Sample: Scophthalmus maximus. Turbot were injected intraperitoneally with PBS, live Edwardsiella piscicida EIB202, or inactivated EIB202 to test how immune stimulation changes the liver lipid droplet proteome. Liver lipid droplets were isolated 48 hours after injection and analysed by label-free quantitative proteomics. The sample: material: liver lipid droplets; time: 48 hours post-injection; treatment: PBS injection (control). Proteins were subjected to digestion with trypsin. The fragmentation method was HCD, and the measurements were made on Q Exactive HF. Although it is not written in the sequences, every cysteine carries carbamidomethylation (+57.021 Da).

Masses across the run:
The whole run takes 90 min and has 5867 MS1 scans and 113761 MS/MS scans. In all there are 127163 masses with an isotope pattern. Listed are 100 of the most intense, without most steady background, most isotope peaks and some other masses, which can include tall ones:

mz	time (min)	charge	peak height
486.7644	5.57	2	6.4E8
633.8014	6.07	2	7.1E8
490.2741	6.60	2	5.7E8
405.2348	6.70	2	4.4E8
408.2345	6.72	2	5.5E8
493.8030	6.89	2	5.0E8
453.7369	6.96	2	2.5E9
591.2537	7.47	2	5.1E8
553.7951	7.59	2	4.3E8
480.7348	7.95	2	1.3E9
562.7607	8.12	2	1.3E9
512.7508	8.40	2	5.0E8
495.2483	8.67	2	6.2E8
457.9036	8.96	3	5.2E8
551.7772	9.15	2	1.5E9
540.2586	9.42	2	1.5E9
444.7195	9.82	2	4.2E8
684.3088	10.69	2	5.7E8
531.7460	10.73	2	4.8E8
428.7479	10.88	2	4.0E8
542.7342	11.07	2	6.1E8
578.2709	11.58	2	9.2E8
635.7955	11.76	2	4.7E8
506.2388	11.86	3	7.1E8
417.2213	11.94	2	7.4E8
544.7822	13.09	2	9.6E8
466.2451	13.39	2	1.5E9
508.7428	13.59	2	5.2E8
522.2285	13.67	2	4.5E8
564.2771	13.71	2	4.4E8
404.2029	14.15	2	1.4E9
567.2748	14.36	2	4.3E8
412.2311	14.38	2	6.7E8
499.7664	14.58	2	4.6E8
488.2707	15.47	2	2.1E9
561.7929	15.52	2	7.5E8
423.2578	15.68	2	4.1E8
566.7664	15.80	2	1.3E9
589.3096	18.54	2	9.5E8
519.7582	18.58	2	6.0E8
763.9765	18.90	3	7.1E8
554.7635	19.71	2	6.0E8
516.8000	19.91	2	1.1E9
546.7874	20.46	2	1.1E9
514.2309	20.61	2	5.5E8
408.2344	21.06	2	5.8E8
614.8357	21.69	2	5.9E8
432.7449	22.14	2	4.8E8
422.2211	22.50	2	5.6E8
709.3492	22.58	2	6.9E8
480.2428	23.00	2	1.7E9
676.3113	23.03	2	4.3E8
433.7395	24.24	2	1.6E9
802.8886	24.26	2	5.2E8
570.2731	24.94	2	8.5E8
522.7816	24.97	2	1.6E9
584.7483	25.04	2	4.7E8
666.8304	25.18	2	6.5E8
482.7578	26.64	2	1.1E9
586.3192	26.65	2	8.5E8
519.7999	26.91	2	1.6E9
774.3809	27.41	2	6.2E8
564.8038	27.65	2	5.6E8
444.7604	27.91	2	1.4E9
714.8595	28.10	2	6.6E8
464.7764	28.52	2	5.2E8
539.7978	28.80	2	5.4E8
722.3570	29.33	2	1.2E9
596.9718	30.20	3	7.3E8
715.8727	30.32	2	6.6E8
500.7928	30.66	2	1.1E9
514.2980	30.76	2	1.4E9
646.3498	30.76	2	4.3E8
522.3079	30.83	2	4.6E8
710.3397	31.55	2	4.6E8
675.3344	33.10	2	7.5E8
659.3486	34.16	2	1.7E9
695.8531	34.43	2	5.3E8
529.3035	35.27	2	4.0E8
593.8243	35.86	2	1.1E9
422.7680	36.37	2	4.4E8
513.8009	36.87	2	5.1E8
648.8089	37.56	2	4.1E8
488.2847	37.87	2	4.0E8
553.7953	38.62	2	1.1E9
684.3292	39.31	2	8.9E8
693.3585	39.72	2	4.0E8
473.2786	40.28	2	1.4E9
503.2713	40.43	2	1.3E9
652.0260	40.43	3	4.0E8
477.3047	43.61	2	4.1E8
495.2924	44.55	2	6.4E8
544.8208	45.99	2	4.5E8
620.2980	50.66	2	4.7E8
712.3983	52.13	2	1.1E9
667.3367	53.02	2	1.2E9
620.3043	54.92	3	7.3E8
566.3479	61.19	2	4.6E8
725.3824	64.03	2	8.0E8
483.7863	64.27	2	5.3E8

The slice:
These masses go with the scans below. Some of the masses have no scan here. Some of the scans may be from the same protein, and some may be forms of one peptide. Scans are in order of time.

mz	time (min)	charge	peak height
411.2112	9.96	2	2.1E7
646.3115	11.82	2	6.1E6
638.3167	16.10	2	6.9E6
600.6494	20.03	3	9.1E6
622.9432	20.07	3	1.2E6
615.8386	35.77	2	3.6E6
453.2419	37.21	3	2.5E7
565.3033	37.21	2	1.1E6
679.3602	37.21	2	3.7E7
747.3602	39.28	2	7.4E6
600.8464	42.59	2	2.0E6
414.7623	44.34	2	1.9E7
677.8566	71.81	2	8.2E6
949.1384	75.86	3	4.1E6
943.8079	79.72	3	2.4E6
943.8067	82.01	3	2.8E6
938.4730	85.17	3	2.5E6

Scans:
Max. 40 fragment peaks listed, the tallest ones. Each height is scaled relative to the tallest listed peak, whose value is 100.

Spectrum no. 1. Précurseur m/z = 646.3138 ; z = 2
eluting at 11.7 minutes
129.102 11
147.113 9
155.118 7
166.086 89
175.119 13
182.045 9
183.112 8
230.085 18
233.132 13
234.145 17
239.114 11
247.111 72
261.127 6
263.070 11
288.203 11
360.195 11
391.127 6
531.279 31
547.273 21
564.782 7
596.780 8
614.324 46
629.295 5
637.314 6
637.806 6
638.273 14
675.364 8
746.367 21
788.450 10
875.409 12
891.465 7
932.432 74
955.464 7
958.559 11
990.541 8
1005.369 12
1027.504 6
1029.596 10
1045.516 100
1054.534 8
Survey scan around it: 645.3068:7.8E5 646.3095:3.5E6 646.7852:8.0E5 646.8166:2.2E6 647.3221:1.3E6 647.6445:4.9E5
Shortlist:
1) VM[Oxidation]LGETNPAESK 99%
From: Nucleoside diphosphate kinase (F2P81_021904, A0A2U9CKS6)
Ions assigned: 1045.516 = y10 | 932.432 = y9 | 247.111 = b2 | 531.279 = y5 | 746.367 = y7 | 234.145 = y2 | 233.132 = M[Oxidation]L-CO internal | 875.409 = y8 | 129.102 = y1-H2O | 360.195 = b3 | 147.113 = y1 | 596.780 = y11 2+ | 183.112 = b2-CH4SO | 564.782 = y11-CH4SO 2+ | 637.314 = p-H2O 2+ | 637.806 = p-NH3 2+ | 261.127 = M[Oxidation]L internal | 1027.504 = y10-H2O | 629.295 = b6-H2O

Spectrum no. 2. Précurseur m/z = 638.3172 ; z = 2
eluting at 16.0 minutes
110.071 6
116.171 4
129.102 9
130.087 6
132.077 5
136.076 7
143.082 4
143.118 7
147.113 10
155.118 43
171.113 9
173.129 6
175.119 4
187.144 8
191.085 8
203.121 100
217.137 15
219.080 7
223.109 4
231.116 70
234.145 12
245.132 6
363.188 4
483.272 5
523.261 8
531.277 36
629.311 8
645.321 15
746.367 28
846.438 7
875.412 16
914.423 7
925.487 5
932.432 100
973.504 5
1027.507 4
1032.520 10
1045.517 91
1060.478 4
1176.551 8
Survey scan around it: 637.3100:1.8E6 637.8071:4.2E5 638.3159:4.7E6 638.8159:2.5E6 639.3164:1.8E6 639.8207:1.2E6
Against scan 1, the neutral mass is about 15.99 Da lighter. Recurring here: that scan's y1, y2, y5, y7, y8, y9 and y10. Shifted by that mass: scan 1's b2 to 231.116.
Shortlist:
1) VMLGETNPAESK 99%
From: Nucleoside diphosphate kinase (F2P81_021904, A0A2U9CKS6)
Ions assigned: 932.432 = y9 | 203.121 = a2 | 1045.517 = y10 | 231.116 = b2 | 531.277 = y5 | 746.367 = y7 | 875.412 = y8 | 217.137 = ML-CO internal | 645.321 = y6 | 234.145 = y2 | 147.113 = y1 | 129.102 = y1-H2O | 171.113 = LG internal | 629.311 = p-H2O 2+ | 523.261 = y10 2+ | 1176.551 = y11 | 143.118 = LG-CO internal | 914.423 = y9-H2O | 130.087 = y1-NH3 | 245.132 = ML internal | 1027.507 = y10-H2O | 363.188 = y3

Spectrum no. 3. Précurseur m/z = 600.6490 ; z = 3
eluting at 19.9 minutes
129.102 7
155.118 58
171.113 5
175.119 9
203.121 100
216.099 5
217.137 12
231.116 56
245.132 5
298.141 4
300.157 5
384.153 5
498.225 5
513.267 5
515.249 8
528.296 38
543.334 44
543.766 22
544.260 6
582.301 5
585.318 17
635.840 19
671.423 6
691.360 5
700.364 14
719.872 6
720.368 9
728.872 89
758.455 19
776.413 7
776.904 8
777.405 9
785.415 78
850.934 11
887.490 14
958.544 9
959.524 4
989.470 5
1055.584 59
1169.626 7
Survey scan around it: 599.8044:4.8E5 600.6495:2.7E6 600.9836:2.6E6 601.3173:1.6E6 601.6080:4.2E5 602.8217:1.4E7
Against scan 2, this peptide measures about 524.31 Da heavier. Shared peaks include scan 2's b2. Moved by the same mass: that scan's y1 to 671.423 (y6 here), y2 to 758.455 (y7 here), y3 to 887.490 (y8 here), y5 to 1055.584 (y10 here), y6 to 1169.626 (y11 here).
Shortlist:
1) VMLGETNPAESKPGTIR 99%
From: Nucleoside diphosphate kinase (F2P81_021904, A0A2U9CKS6)
Ions assigned: 203.121 = a2 | 728.872 = y14 2+ | 785.415 = y15 2+ | 1055.584 = y10 | 231.116 = b2 | 528.296 = y10 2+ | 635.840 = y12 2+ | 758.455 = y7 | 585.318 = y11 2+ | 700.364 = y13 2+ | 887.490 = y8 | 217.137 = ML-CO internal | 850.934 = y16 2+ | 720.368 = y14-H2O 2+ isotope | 175.119 = y1 | 777.405 = y15-NH3 2+ isotope | 776.904 = y15-NH3 2+ | 1169.626 = y11 | 776.413 = y15-H2O 2+ | 719.872 = y14-H2O 2+ | 671.423 = y6 | 300.157 = LGE internal | 513.267 = PAESK internal | 216.099 = TN internal | 691.360 = y13-H2O 2+ | 245.132 = ML internal | 171.113 = LG internal | 298.141 = PAE internal

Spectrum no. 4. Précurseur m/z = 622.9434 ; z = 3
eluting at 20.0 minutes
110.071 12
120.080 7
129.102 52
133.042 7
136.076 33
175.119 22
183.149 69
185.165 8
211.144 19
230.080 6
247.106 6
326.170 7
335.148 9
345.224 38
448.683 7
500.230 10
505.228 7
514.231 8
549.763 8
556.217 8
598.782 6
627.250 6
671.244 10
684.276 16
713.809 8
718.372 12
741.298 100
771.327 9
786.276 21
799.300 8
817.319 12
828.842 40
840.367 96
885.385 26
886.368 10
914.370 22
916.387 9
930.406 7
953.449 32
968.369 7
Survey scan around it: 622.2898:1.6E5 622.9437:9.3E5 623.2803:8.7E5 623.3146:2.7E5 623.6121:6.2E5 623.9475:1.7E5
Shortlist:
1) LPDDDDFDMEEEIRK 90%
From: Phosphatase and actin regulator 4 (SMAX5B_016201, A0A2U9BL61)
Ions assigned: 183.149 = a2 | 129.102 = y1-H2O | 828.842 = y13 2+ | 211.144 = b2 | 671.244 = b6 | 771.327 = y12 2+ | 556.217 = b5 | 713.809 = y11 2+ | 326.170 = b3 | 120.080 = imm F | 598.782 = y9 2+

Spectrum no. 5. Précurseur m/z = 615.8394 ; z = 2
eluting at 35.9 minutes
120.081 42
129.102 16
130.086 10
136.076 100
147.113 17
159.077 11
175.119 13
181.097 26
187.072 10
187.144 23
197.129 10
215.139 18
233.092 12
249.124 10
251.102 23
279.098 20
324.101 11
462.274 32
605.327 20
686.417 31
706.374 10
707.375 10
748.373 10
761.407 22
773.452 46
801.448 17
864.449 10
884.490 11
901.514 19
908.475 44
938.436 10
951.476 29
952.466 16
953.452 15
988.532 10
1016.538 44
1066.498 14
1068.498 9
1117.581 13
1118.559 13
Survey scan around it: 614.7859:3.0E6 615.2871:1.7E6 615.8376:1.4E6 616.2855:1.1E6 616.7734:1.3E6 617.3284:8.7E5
Shortlist:
1) LTDQSGLDIIR 99%
From: Large ribosomal subunit protein mL43 (F2P81_022611, A0A6A4S251)
Ions assigned: 773.452 = y7 | 1016.538 = y9 | 686.417 = y6 | 187.144 = a2 | 901.514 = y8 | 215.139 = b2 | 1117.581 = y10 | 175.119 = y1 | 884.490 = y8-NH3 | 197.129 = b2-H2O

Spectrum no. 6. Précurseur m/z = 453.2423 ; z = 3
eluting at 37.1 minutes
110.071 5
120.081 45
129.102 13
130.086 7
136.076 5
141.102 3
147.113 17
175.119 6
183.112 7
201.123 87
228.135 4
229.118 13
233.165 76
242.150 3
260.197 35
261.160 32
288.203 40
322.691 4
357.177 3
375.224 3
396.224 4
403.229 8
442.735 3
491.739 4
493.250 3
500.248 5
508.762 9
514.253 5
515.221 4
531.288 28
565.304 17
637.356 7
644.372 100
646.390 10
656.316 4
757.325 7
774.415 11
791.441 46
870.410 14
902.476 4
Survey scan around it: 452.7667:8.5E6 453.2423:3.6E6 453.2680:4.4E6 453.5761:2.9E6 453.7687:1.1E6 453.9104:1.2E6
Shortlist:
1) DLLNQHYVDLK 99%
From: Nucleoside diphosphate kinase (F2P81_021904, A0A2U9CKS6)
Ions assigned: 201.123 = a2 | 260.197 = y2 | 565.304 = y9 2+ | 147.113 = y1 | 129.102 = y1-H2O | 229.118 = b2 | 774.415 = y6 | 508.762 = y8 2+ | 130.086 = y1-NH3 | 637.356 = y5 | 110.071 = imm H | 136.076 = imm Y | 500.248 = y8-NH3 2+ | 515.221 = HYVD internal | 902.476 = y7 | 493.250 = LNQH internal | 375.224 = y3 | 442.735 = y7-H2O 2+

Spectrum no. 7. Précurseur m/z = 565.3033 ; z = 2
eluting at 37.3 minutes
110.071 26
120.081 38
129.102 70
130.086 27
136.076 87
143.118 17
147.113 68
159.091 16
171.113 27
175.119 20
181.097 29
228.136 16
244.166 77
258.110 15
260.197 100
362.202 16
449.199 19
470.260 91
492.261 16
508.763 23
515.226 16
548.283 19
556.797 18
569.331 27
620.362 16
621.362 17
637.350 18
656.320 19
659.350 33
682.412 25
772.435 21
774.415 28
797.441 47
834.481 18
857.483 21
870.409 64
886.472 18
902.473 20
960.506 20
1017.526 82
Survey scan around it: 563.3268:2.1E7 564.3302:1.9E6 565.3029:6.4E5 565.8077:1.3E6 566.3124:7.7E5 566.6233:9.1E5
Relative to scan 6, this peptide measures about 228.11 Da lighter. The two peak together, so the shorter may have broken off the longer in the ion source. Shared peaks include that scan's y1, y2, y5, y6, y7 and y8 2+.
Shortlist:
1) LNQHYVDLK 99%
From: Nucleoside diphosphate kinase (F2P81_021904, A0A2U9CKS6)
Ions assigned: 260.197 = y2 | 136.076 = imm Y | 129.102 = y1-H2O | 147.113 = y1 | 870.409 = b7 | 774.415 = y6 | 130.086 = y1-NH3 | 110.071 = imm H | 508.763 = y8 2+ | 902.473 = y7 | 656.320 = b5 | 637.350 = y5 | 556.797 = p-NH3 2+ | 515.226 = HYVD internal | 228.136 = b2

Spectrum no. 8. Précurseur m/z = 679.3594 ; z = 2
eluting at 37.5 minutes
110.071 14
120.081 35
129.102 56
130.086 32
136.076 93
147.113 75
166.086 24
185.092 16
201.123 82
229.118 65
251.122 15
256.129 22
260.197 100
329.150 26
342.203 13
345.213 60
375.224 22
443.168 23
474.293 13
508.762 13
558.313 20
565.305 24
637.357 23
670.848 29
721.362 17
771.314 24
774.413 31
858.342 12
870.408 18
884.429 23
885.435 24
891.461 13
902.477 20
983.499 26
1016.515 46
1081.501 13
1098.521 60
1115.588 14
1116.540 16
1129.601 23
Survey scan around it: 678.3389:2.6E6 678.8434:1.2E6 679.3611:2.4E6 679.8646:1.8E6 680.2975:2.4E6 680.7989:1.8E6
The same neutral mass as scan 6, at another charge and at about the same time. Shared peaks include scan 6's y1, y2, y3, y5, y6, y7, y8 2+ and y9 2+.
Shortlist:
1) DLLNQHYVDLK 99%
From: Nucleoside diphosphate kinase (F2P81_021904, A0A2U9CKS6)
Ions assigned: 260.197 = y2 | 136.076 = imm Y | 201.123 = a2 | 147.113 = y1 | 229.118 = b2 | 1098.521 = b9 | 129.102 = y1-H2O | 1016.515 = y8 | 130.086 = y1-NH3 | 774.413 = y6 | 670.848 = p-NH3 2+ | 983.499 = b8 | 565.305 = y9 2+ | 885.435 = b7 isotope | 884.429 = b7 | 637.357 = y5 | 1129.601 = y9 | 375.224 = y3 | 902.477 = y7 | 721.362 = b6 | 110.071 = imm H | 342.203 = b3 | 508.762 = y8 2+ | 474.293 = y4 | 1081.501 = b9-NH3

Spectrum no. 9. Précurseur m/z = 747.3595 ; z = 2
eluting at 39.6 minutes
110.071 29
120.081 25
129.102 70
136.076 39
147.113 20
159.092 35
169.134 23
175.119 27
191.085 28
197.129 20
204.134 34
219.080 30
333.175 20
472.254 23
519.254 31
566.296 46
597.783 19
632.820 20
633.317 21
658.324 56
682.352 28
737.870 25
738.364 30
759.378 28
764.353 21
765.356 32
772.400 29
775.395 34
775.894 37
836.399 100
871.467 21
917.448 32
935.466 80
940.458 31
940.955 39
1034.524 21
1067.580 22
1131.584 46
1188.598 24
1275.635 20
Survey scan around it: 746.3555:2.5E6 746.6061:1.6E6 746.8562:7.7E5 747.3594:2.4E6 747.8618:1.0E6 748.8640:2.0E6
Shortlist:
1) MSSGPVVAM[Oxidation]VWEGK 99%
From: Nucleoside diphosphate kinase (F2P81_021904, A0A2U9CKS6)
Ions assigned: 836.399 = y7 | 935.466 = y8 | 129.102 = y1-H2O | 658.324 = b7 | 1131.584 = y10 | 566.296 = y10 2+ | 159.092 = imm W | 204.134 = y2 | 765.356 = y6 | 917.448 = y8-H2O | 519.254 = y4 | 738.364 = p-H2O 2+ | 219.080 = b2 | 772.400 = y7-CH4SO | 191.085 = a2 | 1188.598 = y11 | 169.134 = PV-CO internal | 1067.580 = y10-CH4SO | 1034.524 = y9 | 871.467 = y8-CH4SO | 333.175 = y3 | 147.113 = y1 | 1275.635 = y12 | 197.129 = PV internal

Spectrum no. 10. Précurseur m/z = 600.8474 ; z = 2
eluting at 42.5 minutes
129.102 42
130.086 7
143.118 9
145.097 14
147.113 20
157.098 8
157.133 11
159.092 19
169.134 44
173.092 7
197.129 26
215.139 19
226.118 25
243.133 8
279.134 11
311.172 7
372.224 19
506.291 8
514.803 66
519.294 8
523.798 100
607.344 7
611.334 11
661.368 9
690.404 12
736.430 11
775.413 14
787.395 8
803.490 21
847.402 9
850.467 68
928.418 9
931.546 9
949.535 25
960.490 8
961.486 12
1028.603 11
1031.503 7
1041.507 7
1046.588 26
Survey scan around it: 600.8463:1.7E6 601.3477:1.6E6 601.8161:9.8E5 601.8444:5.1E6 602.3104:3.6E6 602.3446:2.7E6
Shortlist:
1) TAPQISELLTK 99%
From: Large ribosomal subunit protein mL43 (F2P81_022611, A0A6A4S251)
Ions assigned: 514.803 = y9 2+ | 129.102 = y1-H2O | 803.490 = y7 | 147.113 = y1 | 145.097 = a2 | 690.404 = y6 | 1028.603 = y9 | 931.546 = y8 | 506.291 = y9-NH3 2+ | 173.092 = b2 | 130.086 = y1-NH3
Likely interfering peptide: GVPVNYELALK/2 at m/z 601.84, with 157.098 = b2 | 736.430 = y6 | 850.467 = y7 | 949.535 = y8 | 1046.588 = y9

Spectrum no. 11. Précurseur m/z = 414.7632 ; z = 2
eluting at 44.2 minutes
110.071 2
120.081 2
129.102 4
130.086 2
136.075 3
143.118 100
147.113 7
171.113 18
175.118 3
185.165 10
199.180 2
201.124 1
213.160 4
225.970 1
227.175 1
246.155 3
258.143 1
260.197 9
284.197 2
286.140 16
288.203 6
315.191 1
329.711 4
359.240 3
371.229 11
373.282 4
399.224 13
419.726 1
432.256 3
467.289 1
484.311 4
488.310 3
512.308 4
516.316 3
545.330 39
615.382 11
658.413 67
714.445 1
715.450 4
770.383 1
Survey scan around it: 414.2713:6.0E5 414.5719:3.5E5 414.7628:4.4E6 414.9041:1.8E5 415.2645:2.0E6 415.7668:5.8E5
Shortlist:
1) GIIGDIIK 99%
From: Nucleoside diphosphate kinase (F2P81_021904, A0A2U9CKS6)
Ions assigned: 143.118 = a2 | 658.413 = y6 | 545.330 = y5 | 171.113 = b2 | 286.140 = IGD internal | 399.224 = IIGD internal | 260.197 = y2 | 147.113 = y1 | 329.711 = y6 2+ | 129.102 = y1-H2O | 373.282 = y3 | 488.310 = y4 | 130.086 = y1-NH3 | 199.180 = II-CO internal | 284.197 = b3 | 227.175 = II internal

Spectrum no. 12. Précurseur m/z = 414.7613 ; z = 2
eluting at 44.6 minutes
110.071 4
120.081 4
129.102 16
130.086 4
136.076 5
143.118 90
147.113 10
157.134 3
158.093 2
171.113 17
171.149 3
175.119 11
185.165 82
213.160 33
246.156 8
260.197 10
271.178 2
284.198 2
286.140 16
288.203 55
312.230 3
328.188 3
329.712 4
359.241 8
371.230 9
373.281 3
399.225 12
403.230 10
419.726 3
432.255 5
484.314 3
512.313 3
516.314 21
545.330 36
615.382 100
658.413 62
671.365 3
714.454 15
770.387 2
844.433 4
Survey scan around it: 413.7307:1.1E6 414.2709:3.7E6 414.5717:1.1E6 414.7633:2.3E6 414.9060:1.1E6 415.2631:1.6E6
Same precursor as scan 11 and at about the same time. The peaks in common include scan 11's b2, b3, y1, y2, y3, y5, y6 and y6 2+.
Shortlist:
1) GIIGDIIK 98%
From: Nucleoside diphosphate kinase (F2P81_021904, A0A2U9CKS6)
Ions assigned: 143.118 = a2 | 658.413 = y6 | 545.330 = y5 | 171.113 = b2 | 129.102 = y1-H2O | 286.140 = IGD internal | 399.225 = IIGD internal | 147.113 = y1 | 260.197 = y2 | 329.712 = y6 2+ | 130.086 = y1-NH3 | 373.281 = y3 | 284.198 = b3

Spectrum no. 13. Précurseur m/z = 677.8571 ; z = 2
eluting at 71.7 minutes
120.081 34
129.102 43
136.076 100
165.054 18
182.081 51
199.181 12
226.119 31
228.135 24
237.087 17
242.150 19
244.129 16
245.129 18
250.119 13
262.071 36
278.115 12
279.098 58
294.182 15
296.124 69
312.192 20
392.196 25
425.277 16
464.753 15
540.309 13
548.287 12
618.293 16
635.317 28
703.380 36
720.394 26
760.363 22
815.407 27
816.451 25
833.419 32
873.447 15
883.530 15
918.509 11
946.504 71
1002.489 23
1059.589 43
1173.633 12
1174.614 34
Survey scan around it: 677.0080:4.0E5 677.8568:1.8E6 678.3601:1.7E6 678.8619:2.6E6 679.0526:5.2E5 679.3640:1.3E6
Shortlist:
1) DKPFFPTLINY 98%
From: Nucleoside diphosphate kinase (F2P81_021904, A0A2U9CKS6)
Ions assigned: 136.076 = imm Y | 946.504 = b8 | 296.124 = y2 | 279.098 = y2-NH3 | 182.081 = y1 | 1059.589 = b9 | 703.380 = PFFPTL internal | 120.081 = imm F | 833.419 = b7 | 226.119 = b2-H2O | 635.317 = b5 | 815.407 = b7-H2O | 720.394 = y6 | 392.196 = PFF internal | 228.135 = IN internal | 312.192 = PTL internal | 245.129 = PF internal | 244.129 = b2 | 618.293 = b5-NH3 | 425.277 = PTLI internal | 294.182 = PTL-H2O internal | 464.753 = b8-H2O 2+ | 278.115 = y2-H2O | 1173.633 = b10 | 918.509 = a8

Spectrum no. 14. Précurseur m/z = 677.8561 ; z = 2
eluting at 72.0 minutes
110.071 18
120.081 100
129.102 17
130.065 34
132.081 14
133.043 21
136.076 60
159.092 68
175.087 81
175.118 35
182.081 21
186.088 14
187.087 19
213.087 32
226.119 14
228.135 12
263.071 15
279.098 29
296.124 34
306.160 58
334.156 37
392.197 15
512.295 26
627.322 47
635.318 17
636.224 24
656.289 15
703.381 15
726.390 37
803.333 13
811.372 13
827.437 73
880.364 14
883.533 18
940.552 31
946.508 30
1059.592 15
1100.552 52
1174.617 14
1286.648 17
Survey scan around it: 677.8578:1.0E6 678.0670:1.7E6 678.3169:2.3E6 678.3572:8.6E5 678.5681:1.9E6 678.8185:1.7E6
The same precursor as scan 13 and at about the same time. Shared peaks include that scan's b5, b8, b9, y1 and y2.
Shortlist:
1) DKPFFPTLINY 80%
2) none of these 20%
From: Nucleoside diphosphate kinase (F2P81_021904, A0A2U9CKS6), if the peptide is right
Ions assigned: 120.081 = imm F | 136.076 = imm Y | 296.124 = y2 | 946.508 = b8 | 279.098 = y2-NH3 | 182.081 = y1 | 635.318 = b5 | 1059.592 = b9 | 392.197 = PFF internal | 703.381 = PFFPTL internal | 226.119 = b2-H2O

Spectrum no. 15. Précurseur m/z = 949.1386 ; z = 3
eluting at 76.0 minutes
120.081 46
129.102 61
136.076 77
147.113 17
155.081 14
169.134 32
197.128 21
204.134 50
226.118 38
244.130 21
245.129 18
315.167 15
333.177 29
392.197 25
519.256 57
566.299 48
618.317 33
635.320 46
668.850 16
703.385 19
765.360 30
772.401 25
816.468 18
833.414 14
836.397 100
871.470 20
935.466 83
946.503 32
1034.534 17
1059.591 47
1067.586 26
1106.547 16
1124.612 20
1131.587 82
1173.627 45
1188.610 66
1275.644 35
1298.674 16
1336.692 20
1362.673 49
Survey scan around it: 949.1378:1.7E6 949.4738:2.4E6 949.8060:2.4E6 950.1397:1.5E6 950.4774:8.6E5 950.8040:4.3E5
Against scan 9, the neutral mass is about 1351.69 Da heavier. The peaks in common include scan 9's y6, y7, y8, y9, y10, y10 2+, y11 and y12.
Shortlist:
1) DKPFFPTLINYM[Oxidation]SSGPVVAM[Oxidation]VWEGK 99%
From: Nucleoside diphosphate kinase (F2P81_021904, A0A2U9CKS6)
Ions assigned: 836.397 = y7 | 935.466 = y8 | 1131.587 = y10 | 136.076 = imm Y | 1188.610 = y11 | 129.102 = y1-H2O | 519.256 = y4 | 204.134 = y2 | 1362.673 = y13 | 566.299 = y10 2+ | 1059.591 = b9 | 120.081 = imm F | 635.320 = b5 | 1173.627 = b10 | 226.118 = b2-H2O | 1275.644 = y12 | 946.503 = b8 | 169.134 = PV-CO internal | 765.360 = y6 | 333.177 = y3 | 1067.586 = y10-CH4SO | 392.197 = PFF internal | 772.401 = y7-CH4SO | 197.128 = PV internal | 244.130 = b2 | 1124.612 = y11-CH4SO | 1336.692 = b11 | 871.470 = y8-CH4SO | 703.385 = PFFPTL internal | 245.129 = PF internal | 1034.534 = y9 | 147.113 = y1 | 668.850 = b11 2+ | 1298.674 = y13-CH4SO | 315.167 = y3-H2O | 155.081 = GP internal | 833.414 = b7

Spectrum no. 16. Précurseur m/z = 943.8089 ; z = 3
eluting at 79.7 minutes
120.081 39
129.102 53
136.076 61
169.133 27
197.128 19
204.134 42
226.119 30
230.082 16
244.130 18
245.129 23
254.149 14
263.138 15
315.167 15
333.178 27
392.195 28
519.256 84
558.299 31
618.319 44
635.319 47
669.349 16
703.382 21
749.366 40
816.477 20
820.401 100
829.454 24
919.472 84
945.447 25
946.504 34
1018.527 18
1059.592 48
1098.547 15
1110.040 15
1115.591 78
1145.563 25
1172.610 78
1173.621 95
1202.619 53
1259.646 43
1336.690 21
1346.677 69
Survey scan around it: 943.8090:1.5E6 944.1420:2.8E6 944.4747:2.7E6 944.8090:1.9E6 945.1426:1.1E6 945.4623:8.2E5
Compared with scan 15, the neutral mass is about 15.99 Da lighter. Recurring here: scan 15's b5, b8, b9, b10, b11, y2, y3 and y4. Moved by the same mass, divided by the ion's charge: that scan's y6 to 749.366, y7 to 820.401, y8 to 919.472, y10 to 1115.591, y10 2+ to 558.299.
Shortlist:
1) DKPFFPTLINYM[Oxidation]SSGPVVAMVWEGK 99%
From: Nucleoside diphosphate kinase (F2P81_021904, A0A2U9CKS6)
Ions assigned: 820.401 = y7 | 1173.621 = b10 | 519.256 = y4 | 919.472 = y8 | 1172.610 = y11 | 1115.591 = y10 | 1346.677 = y13 | 136.076 = imm Y | 129.102 = y1-H2O | 1059.592 = b9 | 635.319 = b5 | 618.319 = y5 | 1259.646 = y12 | 204.134 = y2 | 749.366 = y6 | 120.081 = imm F | 946.504 = b8 | 558.299 = y10 2+ | 226.119 = b2-H2O | 392.195 = PFF internal | 333.178 = y3 | 169.133 = PV-CO internal | 245.129 = PF internal | 703.382 = PFFPTL internal | 1336.690 = b11 | 197.128 = PV internal | 244.130 = b2 | 315.167 = y3-H2O | 254.149 = GPV internal

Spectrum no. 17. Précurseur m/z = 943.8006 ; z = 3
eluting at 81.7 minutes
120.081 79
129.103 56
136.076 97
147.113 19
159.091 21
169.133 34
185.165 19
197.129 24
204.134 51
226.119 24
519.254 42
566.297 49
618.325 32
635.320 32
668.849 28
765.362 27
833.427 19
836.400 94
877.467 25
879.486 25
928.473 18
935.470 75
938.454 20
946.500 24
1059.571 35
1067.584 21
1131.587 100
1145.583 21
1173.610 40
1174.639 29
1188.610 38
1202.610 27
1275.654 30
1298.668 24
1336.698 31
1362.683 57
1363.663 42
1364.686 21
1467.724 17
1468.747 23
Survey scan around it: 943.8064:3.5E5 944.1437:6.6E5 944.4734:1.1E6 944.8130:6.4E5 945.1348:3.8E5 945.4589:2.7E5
The same precursor as scan 16, but 2 min later. A modification may sit on another residue here, which would move the fragments between the two sites. Recurring here: that scan's b5, b8, b9, b10, b11, y2, y4 and y5.
Shortlist:
1) DKPFFPTLINYMSSGPVVAM[Oxidation]VWEGK 99%
From: Nucleoside diphosphate kinase (F2P81_021904, A0A2U9CKS6)
Ions assigned: 1131.587 = y10 | 136.076 = imm Y | 836.400 = y7 | 120.081 = imm F | 935.470 = y8 | 1362.683 = y13 | 129.103 = y1-H2O | 204.134 = y2 | 566.297 = y10 2+ | 519.254 = y4 | 1173.610 = b10 | 1188.610 = y11 | 1059.571 = b9 | 169.133 = PV-CO internal | 635.320 = b5 | 618.325 = y5 | 1336.698 = b11 | 1275.654 = y12 | 668.849 = b11 2+ | 765.362 = y6 | 946.500 = b8 | 197.129 = PV internal | 226.119 = b2-H2O | 1298.668 = y13-CH4SO | 1067.584 = y10-CH4SO | 159.091 = imm W | 833.427 = b7 | 147.113 = y1 | 1467.724 = b12

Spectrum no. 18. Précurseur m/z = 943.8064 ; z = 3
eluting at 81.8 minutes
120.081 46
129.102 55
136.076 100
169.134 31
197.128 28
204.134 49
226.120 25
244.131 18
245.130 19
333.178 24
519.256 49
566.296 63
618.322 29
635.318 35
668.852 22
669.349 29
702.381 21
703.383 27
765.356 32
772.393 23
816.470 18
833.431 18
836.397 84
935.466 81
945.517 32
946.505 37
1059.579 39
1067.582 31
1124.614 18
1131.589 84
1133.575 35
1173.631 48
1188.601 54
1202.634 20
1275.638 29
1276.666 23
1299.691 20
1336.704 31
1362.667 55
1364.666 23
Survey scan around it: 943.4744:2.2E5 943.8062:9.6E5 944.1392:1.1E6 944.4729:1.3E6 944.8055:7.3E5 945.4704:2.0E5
The same precursor as scan 16, but 2 min later. A modification may sit on another residue here, which would move the fragments between the two sites. The peaks in common include that scan's b8, b9, b10, b11, y2, y3, y4 and y5.
Shortlist:
1) DKPFFPTLINYMSSGPVVAM[Oxidation]VWEGK 99%
From: Nucleoside diphosphate kinase (F2P81_021904, A0A2U9CKS6)
Ions assigned: 136.076 = imm Y | 1131.589 = y10 | 836.397 = y7 | 935.466 = y8 | 566.296 = y10 2+ | 1362.667 = y13 | 129.102 = y1-H2O | 1188.601 = y11 | 519.256 = y4 | 204.134 = y2 | 1173.631 = b10 | 120.081 = imm F | 1059.579 = b9 | 946.505 = b8 | 635.318 = b5 | 765.356 = y6 | 169.134 = PV-CO internal | 1067.582 = y10-CH4SO | 1336.704 = b11 | 669.349 = b11 2+ isotope | 1275.638 = y12 | 618.322 = y5 | 197.128 = PV internal | 703.383 = PFFPTL internal | 226.120 = b2-H2O | 333.178 = y3 | 668.852 = b11 2+ | 702.381 = PTLINY internal | 245.130 = PF internal | 244.131 = b2 | 1124.614 = y11-CH4SO | 833.431 = b7

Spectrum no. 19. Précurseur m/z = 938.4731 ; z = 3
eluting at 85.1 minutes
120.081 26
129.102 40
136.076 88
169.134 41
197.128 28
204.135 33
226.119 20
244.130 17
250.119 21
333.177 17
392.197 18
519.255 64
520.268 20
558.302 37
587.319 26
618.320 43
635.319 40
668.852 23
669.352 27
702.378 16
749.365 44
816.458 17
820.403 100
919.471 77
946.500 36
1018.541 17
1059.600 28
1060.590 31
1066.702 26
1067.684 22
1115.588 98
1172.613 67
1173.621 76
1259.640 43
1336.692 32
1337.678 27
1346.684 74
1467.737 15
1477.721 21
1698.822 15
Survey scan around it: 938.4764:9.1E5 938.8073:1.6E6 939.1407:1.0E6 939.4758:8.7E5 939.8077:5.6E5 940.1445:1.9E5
Compared with scan 17, the neutral mass is about 15.98 Da lighter. The peaks in common include scan 17's b8, b10, b11, b11 2+, b12, y2, y4 and y5. Shifted by that mass, divided by the ion's charge: that scan's y6 to 749.365, y7 to 820.403, y8 to 919.471, y10 to 1115.588, y10 2+ to 558.302.
Shortlist:
1) DKPFFPTLINYMSSGPVVAMVWEGK 99%
From: Nucleoside diphosphate kinase (F2P81_021904, A0A2U9CKS6)
Ions assigned: 820.403 = y7 | 1115.588 = y10 | 136.076 = imm Y | 919.471 = y8 | 1173.621 = b10 | 1346.684 = y13 | 1172.613 = y11 | 519.255 = y4 | 749.365 = y6 | 1259.640 = y12 | 618.320 = y5 | 169.134 = PV-CO internal | 129.102 = y1-H2O | 635.319 = b5 | 558.302 = y10 2+ | 946.500 = b8 | 204.135 = y2 | 1336.692 = b11 | 1059.600 = b9 | 197.128 = PV internal | 669.352 = b11 2+ isotope | 120.081 = imm F | 587.319 = b10 2+ | 668.852 = b11 2+ | 1477.721 = y14 | 226.119 = b2-H2O | 392.197 = PFF internal | 244.130 = b2 | 1018.541 = y9 | 333.177 = y3 | 702.378 = PTLINY internal | 1698.822 = b15 | 1467.737 = b12

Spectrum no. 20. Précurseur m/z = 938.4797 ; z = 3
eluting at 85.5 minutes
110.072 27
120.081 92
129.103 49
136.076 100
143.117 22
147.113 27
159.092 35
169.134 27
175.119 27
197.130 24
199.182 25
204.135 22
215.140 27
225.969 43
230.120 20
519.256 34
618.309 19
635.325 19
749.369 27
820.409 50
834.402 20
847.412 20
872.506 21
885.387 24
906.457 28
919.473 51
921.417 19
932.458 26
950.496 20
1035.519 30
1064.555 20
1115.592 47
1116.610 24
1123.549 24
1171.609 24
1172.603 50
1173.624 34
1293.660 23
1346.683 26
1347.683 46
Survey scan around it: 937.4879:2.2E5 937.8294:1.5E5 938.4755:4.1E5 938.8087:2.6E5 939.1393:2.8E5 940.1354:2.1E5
The same precursor as scan 19 and at about the same time. Recurring here: that scan's y2, y4, y6, y7, y8, y10, y11 and y13.
Shortlist:
1) DKPFFPTLINYMSSGPVVAMVWEGK 90%
From: Nucleoside diphosphate kinase (F2P81_021904, A0A2U9CKS6)
Ions assigned: 136.076 = imm Y | 120.081 = imm F | 919.473 = y8 | 820.409 = y7 | 1172.603 = y11 | 129.103 = y1-H2O | 1115.592 = y10 | 159.092 = imm W | 1173.624 = b10 | 519.256 = y4 | 147.113 = y1 | 169.134 = PV-CO internal | 749.369 = y6 | 215.140 = TL internal | 1346.683 = y13 | 932.458 = p-H2O 3+ | 197.130 = PV internal | 204.135 = y2 | 635.325 = b5

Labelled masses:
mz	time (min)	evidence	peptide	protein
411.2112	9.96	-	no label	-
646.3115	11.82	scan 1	VM[Oxidation]LGETNPAESK	Nucleoside diphosphate kinase (A0A2U9CKS6)
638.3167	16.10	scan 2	VMLGETNPAESK	Nucleoside diphosphate kinase (A0A2U9CKS6)
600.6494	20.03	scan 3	VMLGETNPAESKPGTIR	Nucleoside diphosphate kinase (A0A2U9CKS6)
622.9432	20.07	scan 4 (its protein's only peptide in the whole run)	LPDDDDFDMEEEIRK	Phosphatase and actin regulator 4 (A0A2U9BL61) (rests on one peptide)
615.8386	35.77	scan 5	LTDQSGLDIIR	Large ribosomal subunit protein mL43 (A0A6A4S251)
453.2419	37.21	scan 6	DLLNQHYVDLK	Nucleoside diphosphate kinase (A0A2U9CKS6)
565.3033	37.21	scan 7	LNQHYVDLK	Nucleoside diphosphate kinase (A0A2U9CKS6)
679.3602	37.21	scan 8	DLLNQHYVDLK	Nucleoside diphosphate kinase (A0A2U9CKS6)
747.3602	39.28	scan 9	MSSGPVVAM[Oxidation]VWEGK	Nucleoside diphosphate kinase (A0A2U9CKS6)
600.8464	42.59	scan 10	TAPQISELLTK	Large ribosomal subunit protein mL43 (A0A6A4S251)
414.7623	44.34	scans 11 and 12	GIIGDIIK	Nucleoside diphosphate kinase (A0A2U9CKS6)
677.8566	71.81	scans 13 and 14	DKPFFPTLINY	Nucleoside diphosphate kinase (A0A2U9CKS6)
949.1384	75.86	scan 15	DKPFFPTLINYM[Oxidation]SSGPVVAM[Oxidation]VWEGK	Nucleoside diphosphate kinase (A0A2U9CKS6)
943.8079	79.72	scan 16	DKPFFPTLINYM[Oxidation]SSGPVVAMVWEGK	Nucleoside diphosphate kinase (A0A2U9CKS6)
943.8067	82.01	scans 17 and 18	DKPFFPTLINYMSSGPVVAM[Oxidation]VWEGK	Nucleoside diphosphate kinase (A0A2U9CKS6)
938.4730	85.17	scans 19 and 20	DKPFFPTLINYMSSGPVVAMVWEGK	Nucleoside diphosphate kinase (A0A2U9CKS6)

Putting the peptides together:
- Scans 1, 2, 3, 6, 7, 8, 9, 11, 12, 13, 15, 16, 17, 18, 19 and 20: 8 peptides of Nucleoside diphosphate kinase (F2P81_021904, A0A2U9CKS6). These scans cover residues 42-49, 69-104 and 112-128 of its 174 residues. Scan 14 may belong here too.
- Scans 5 and 10: 2 peptides of Large ribosomal subunit protein mL43 (F2P81_022611, A0A6A4S251). These scans cover residues 93-114 of its 151 residues.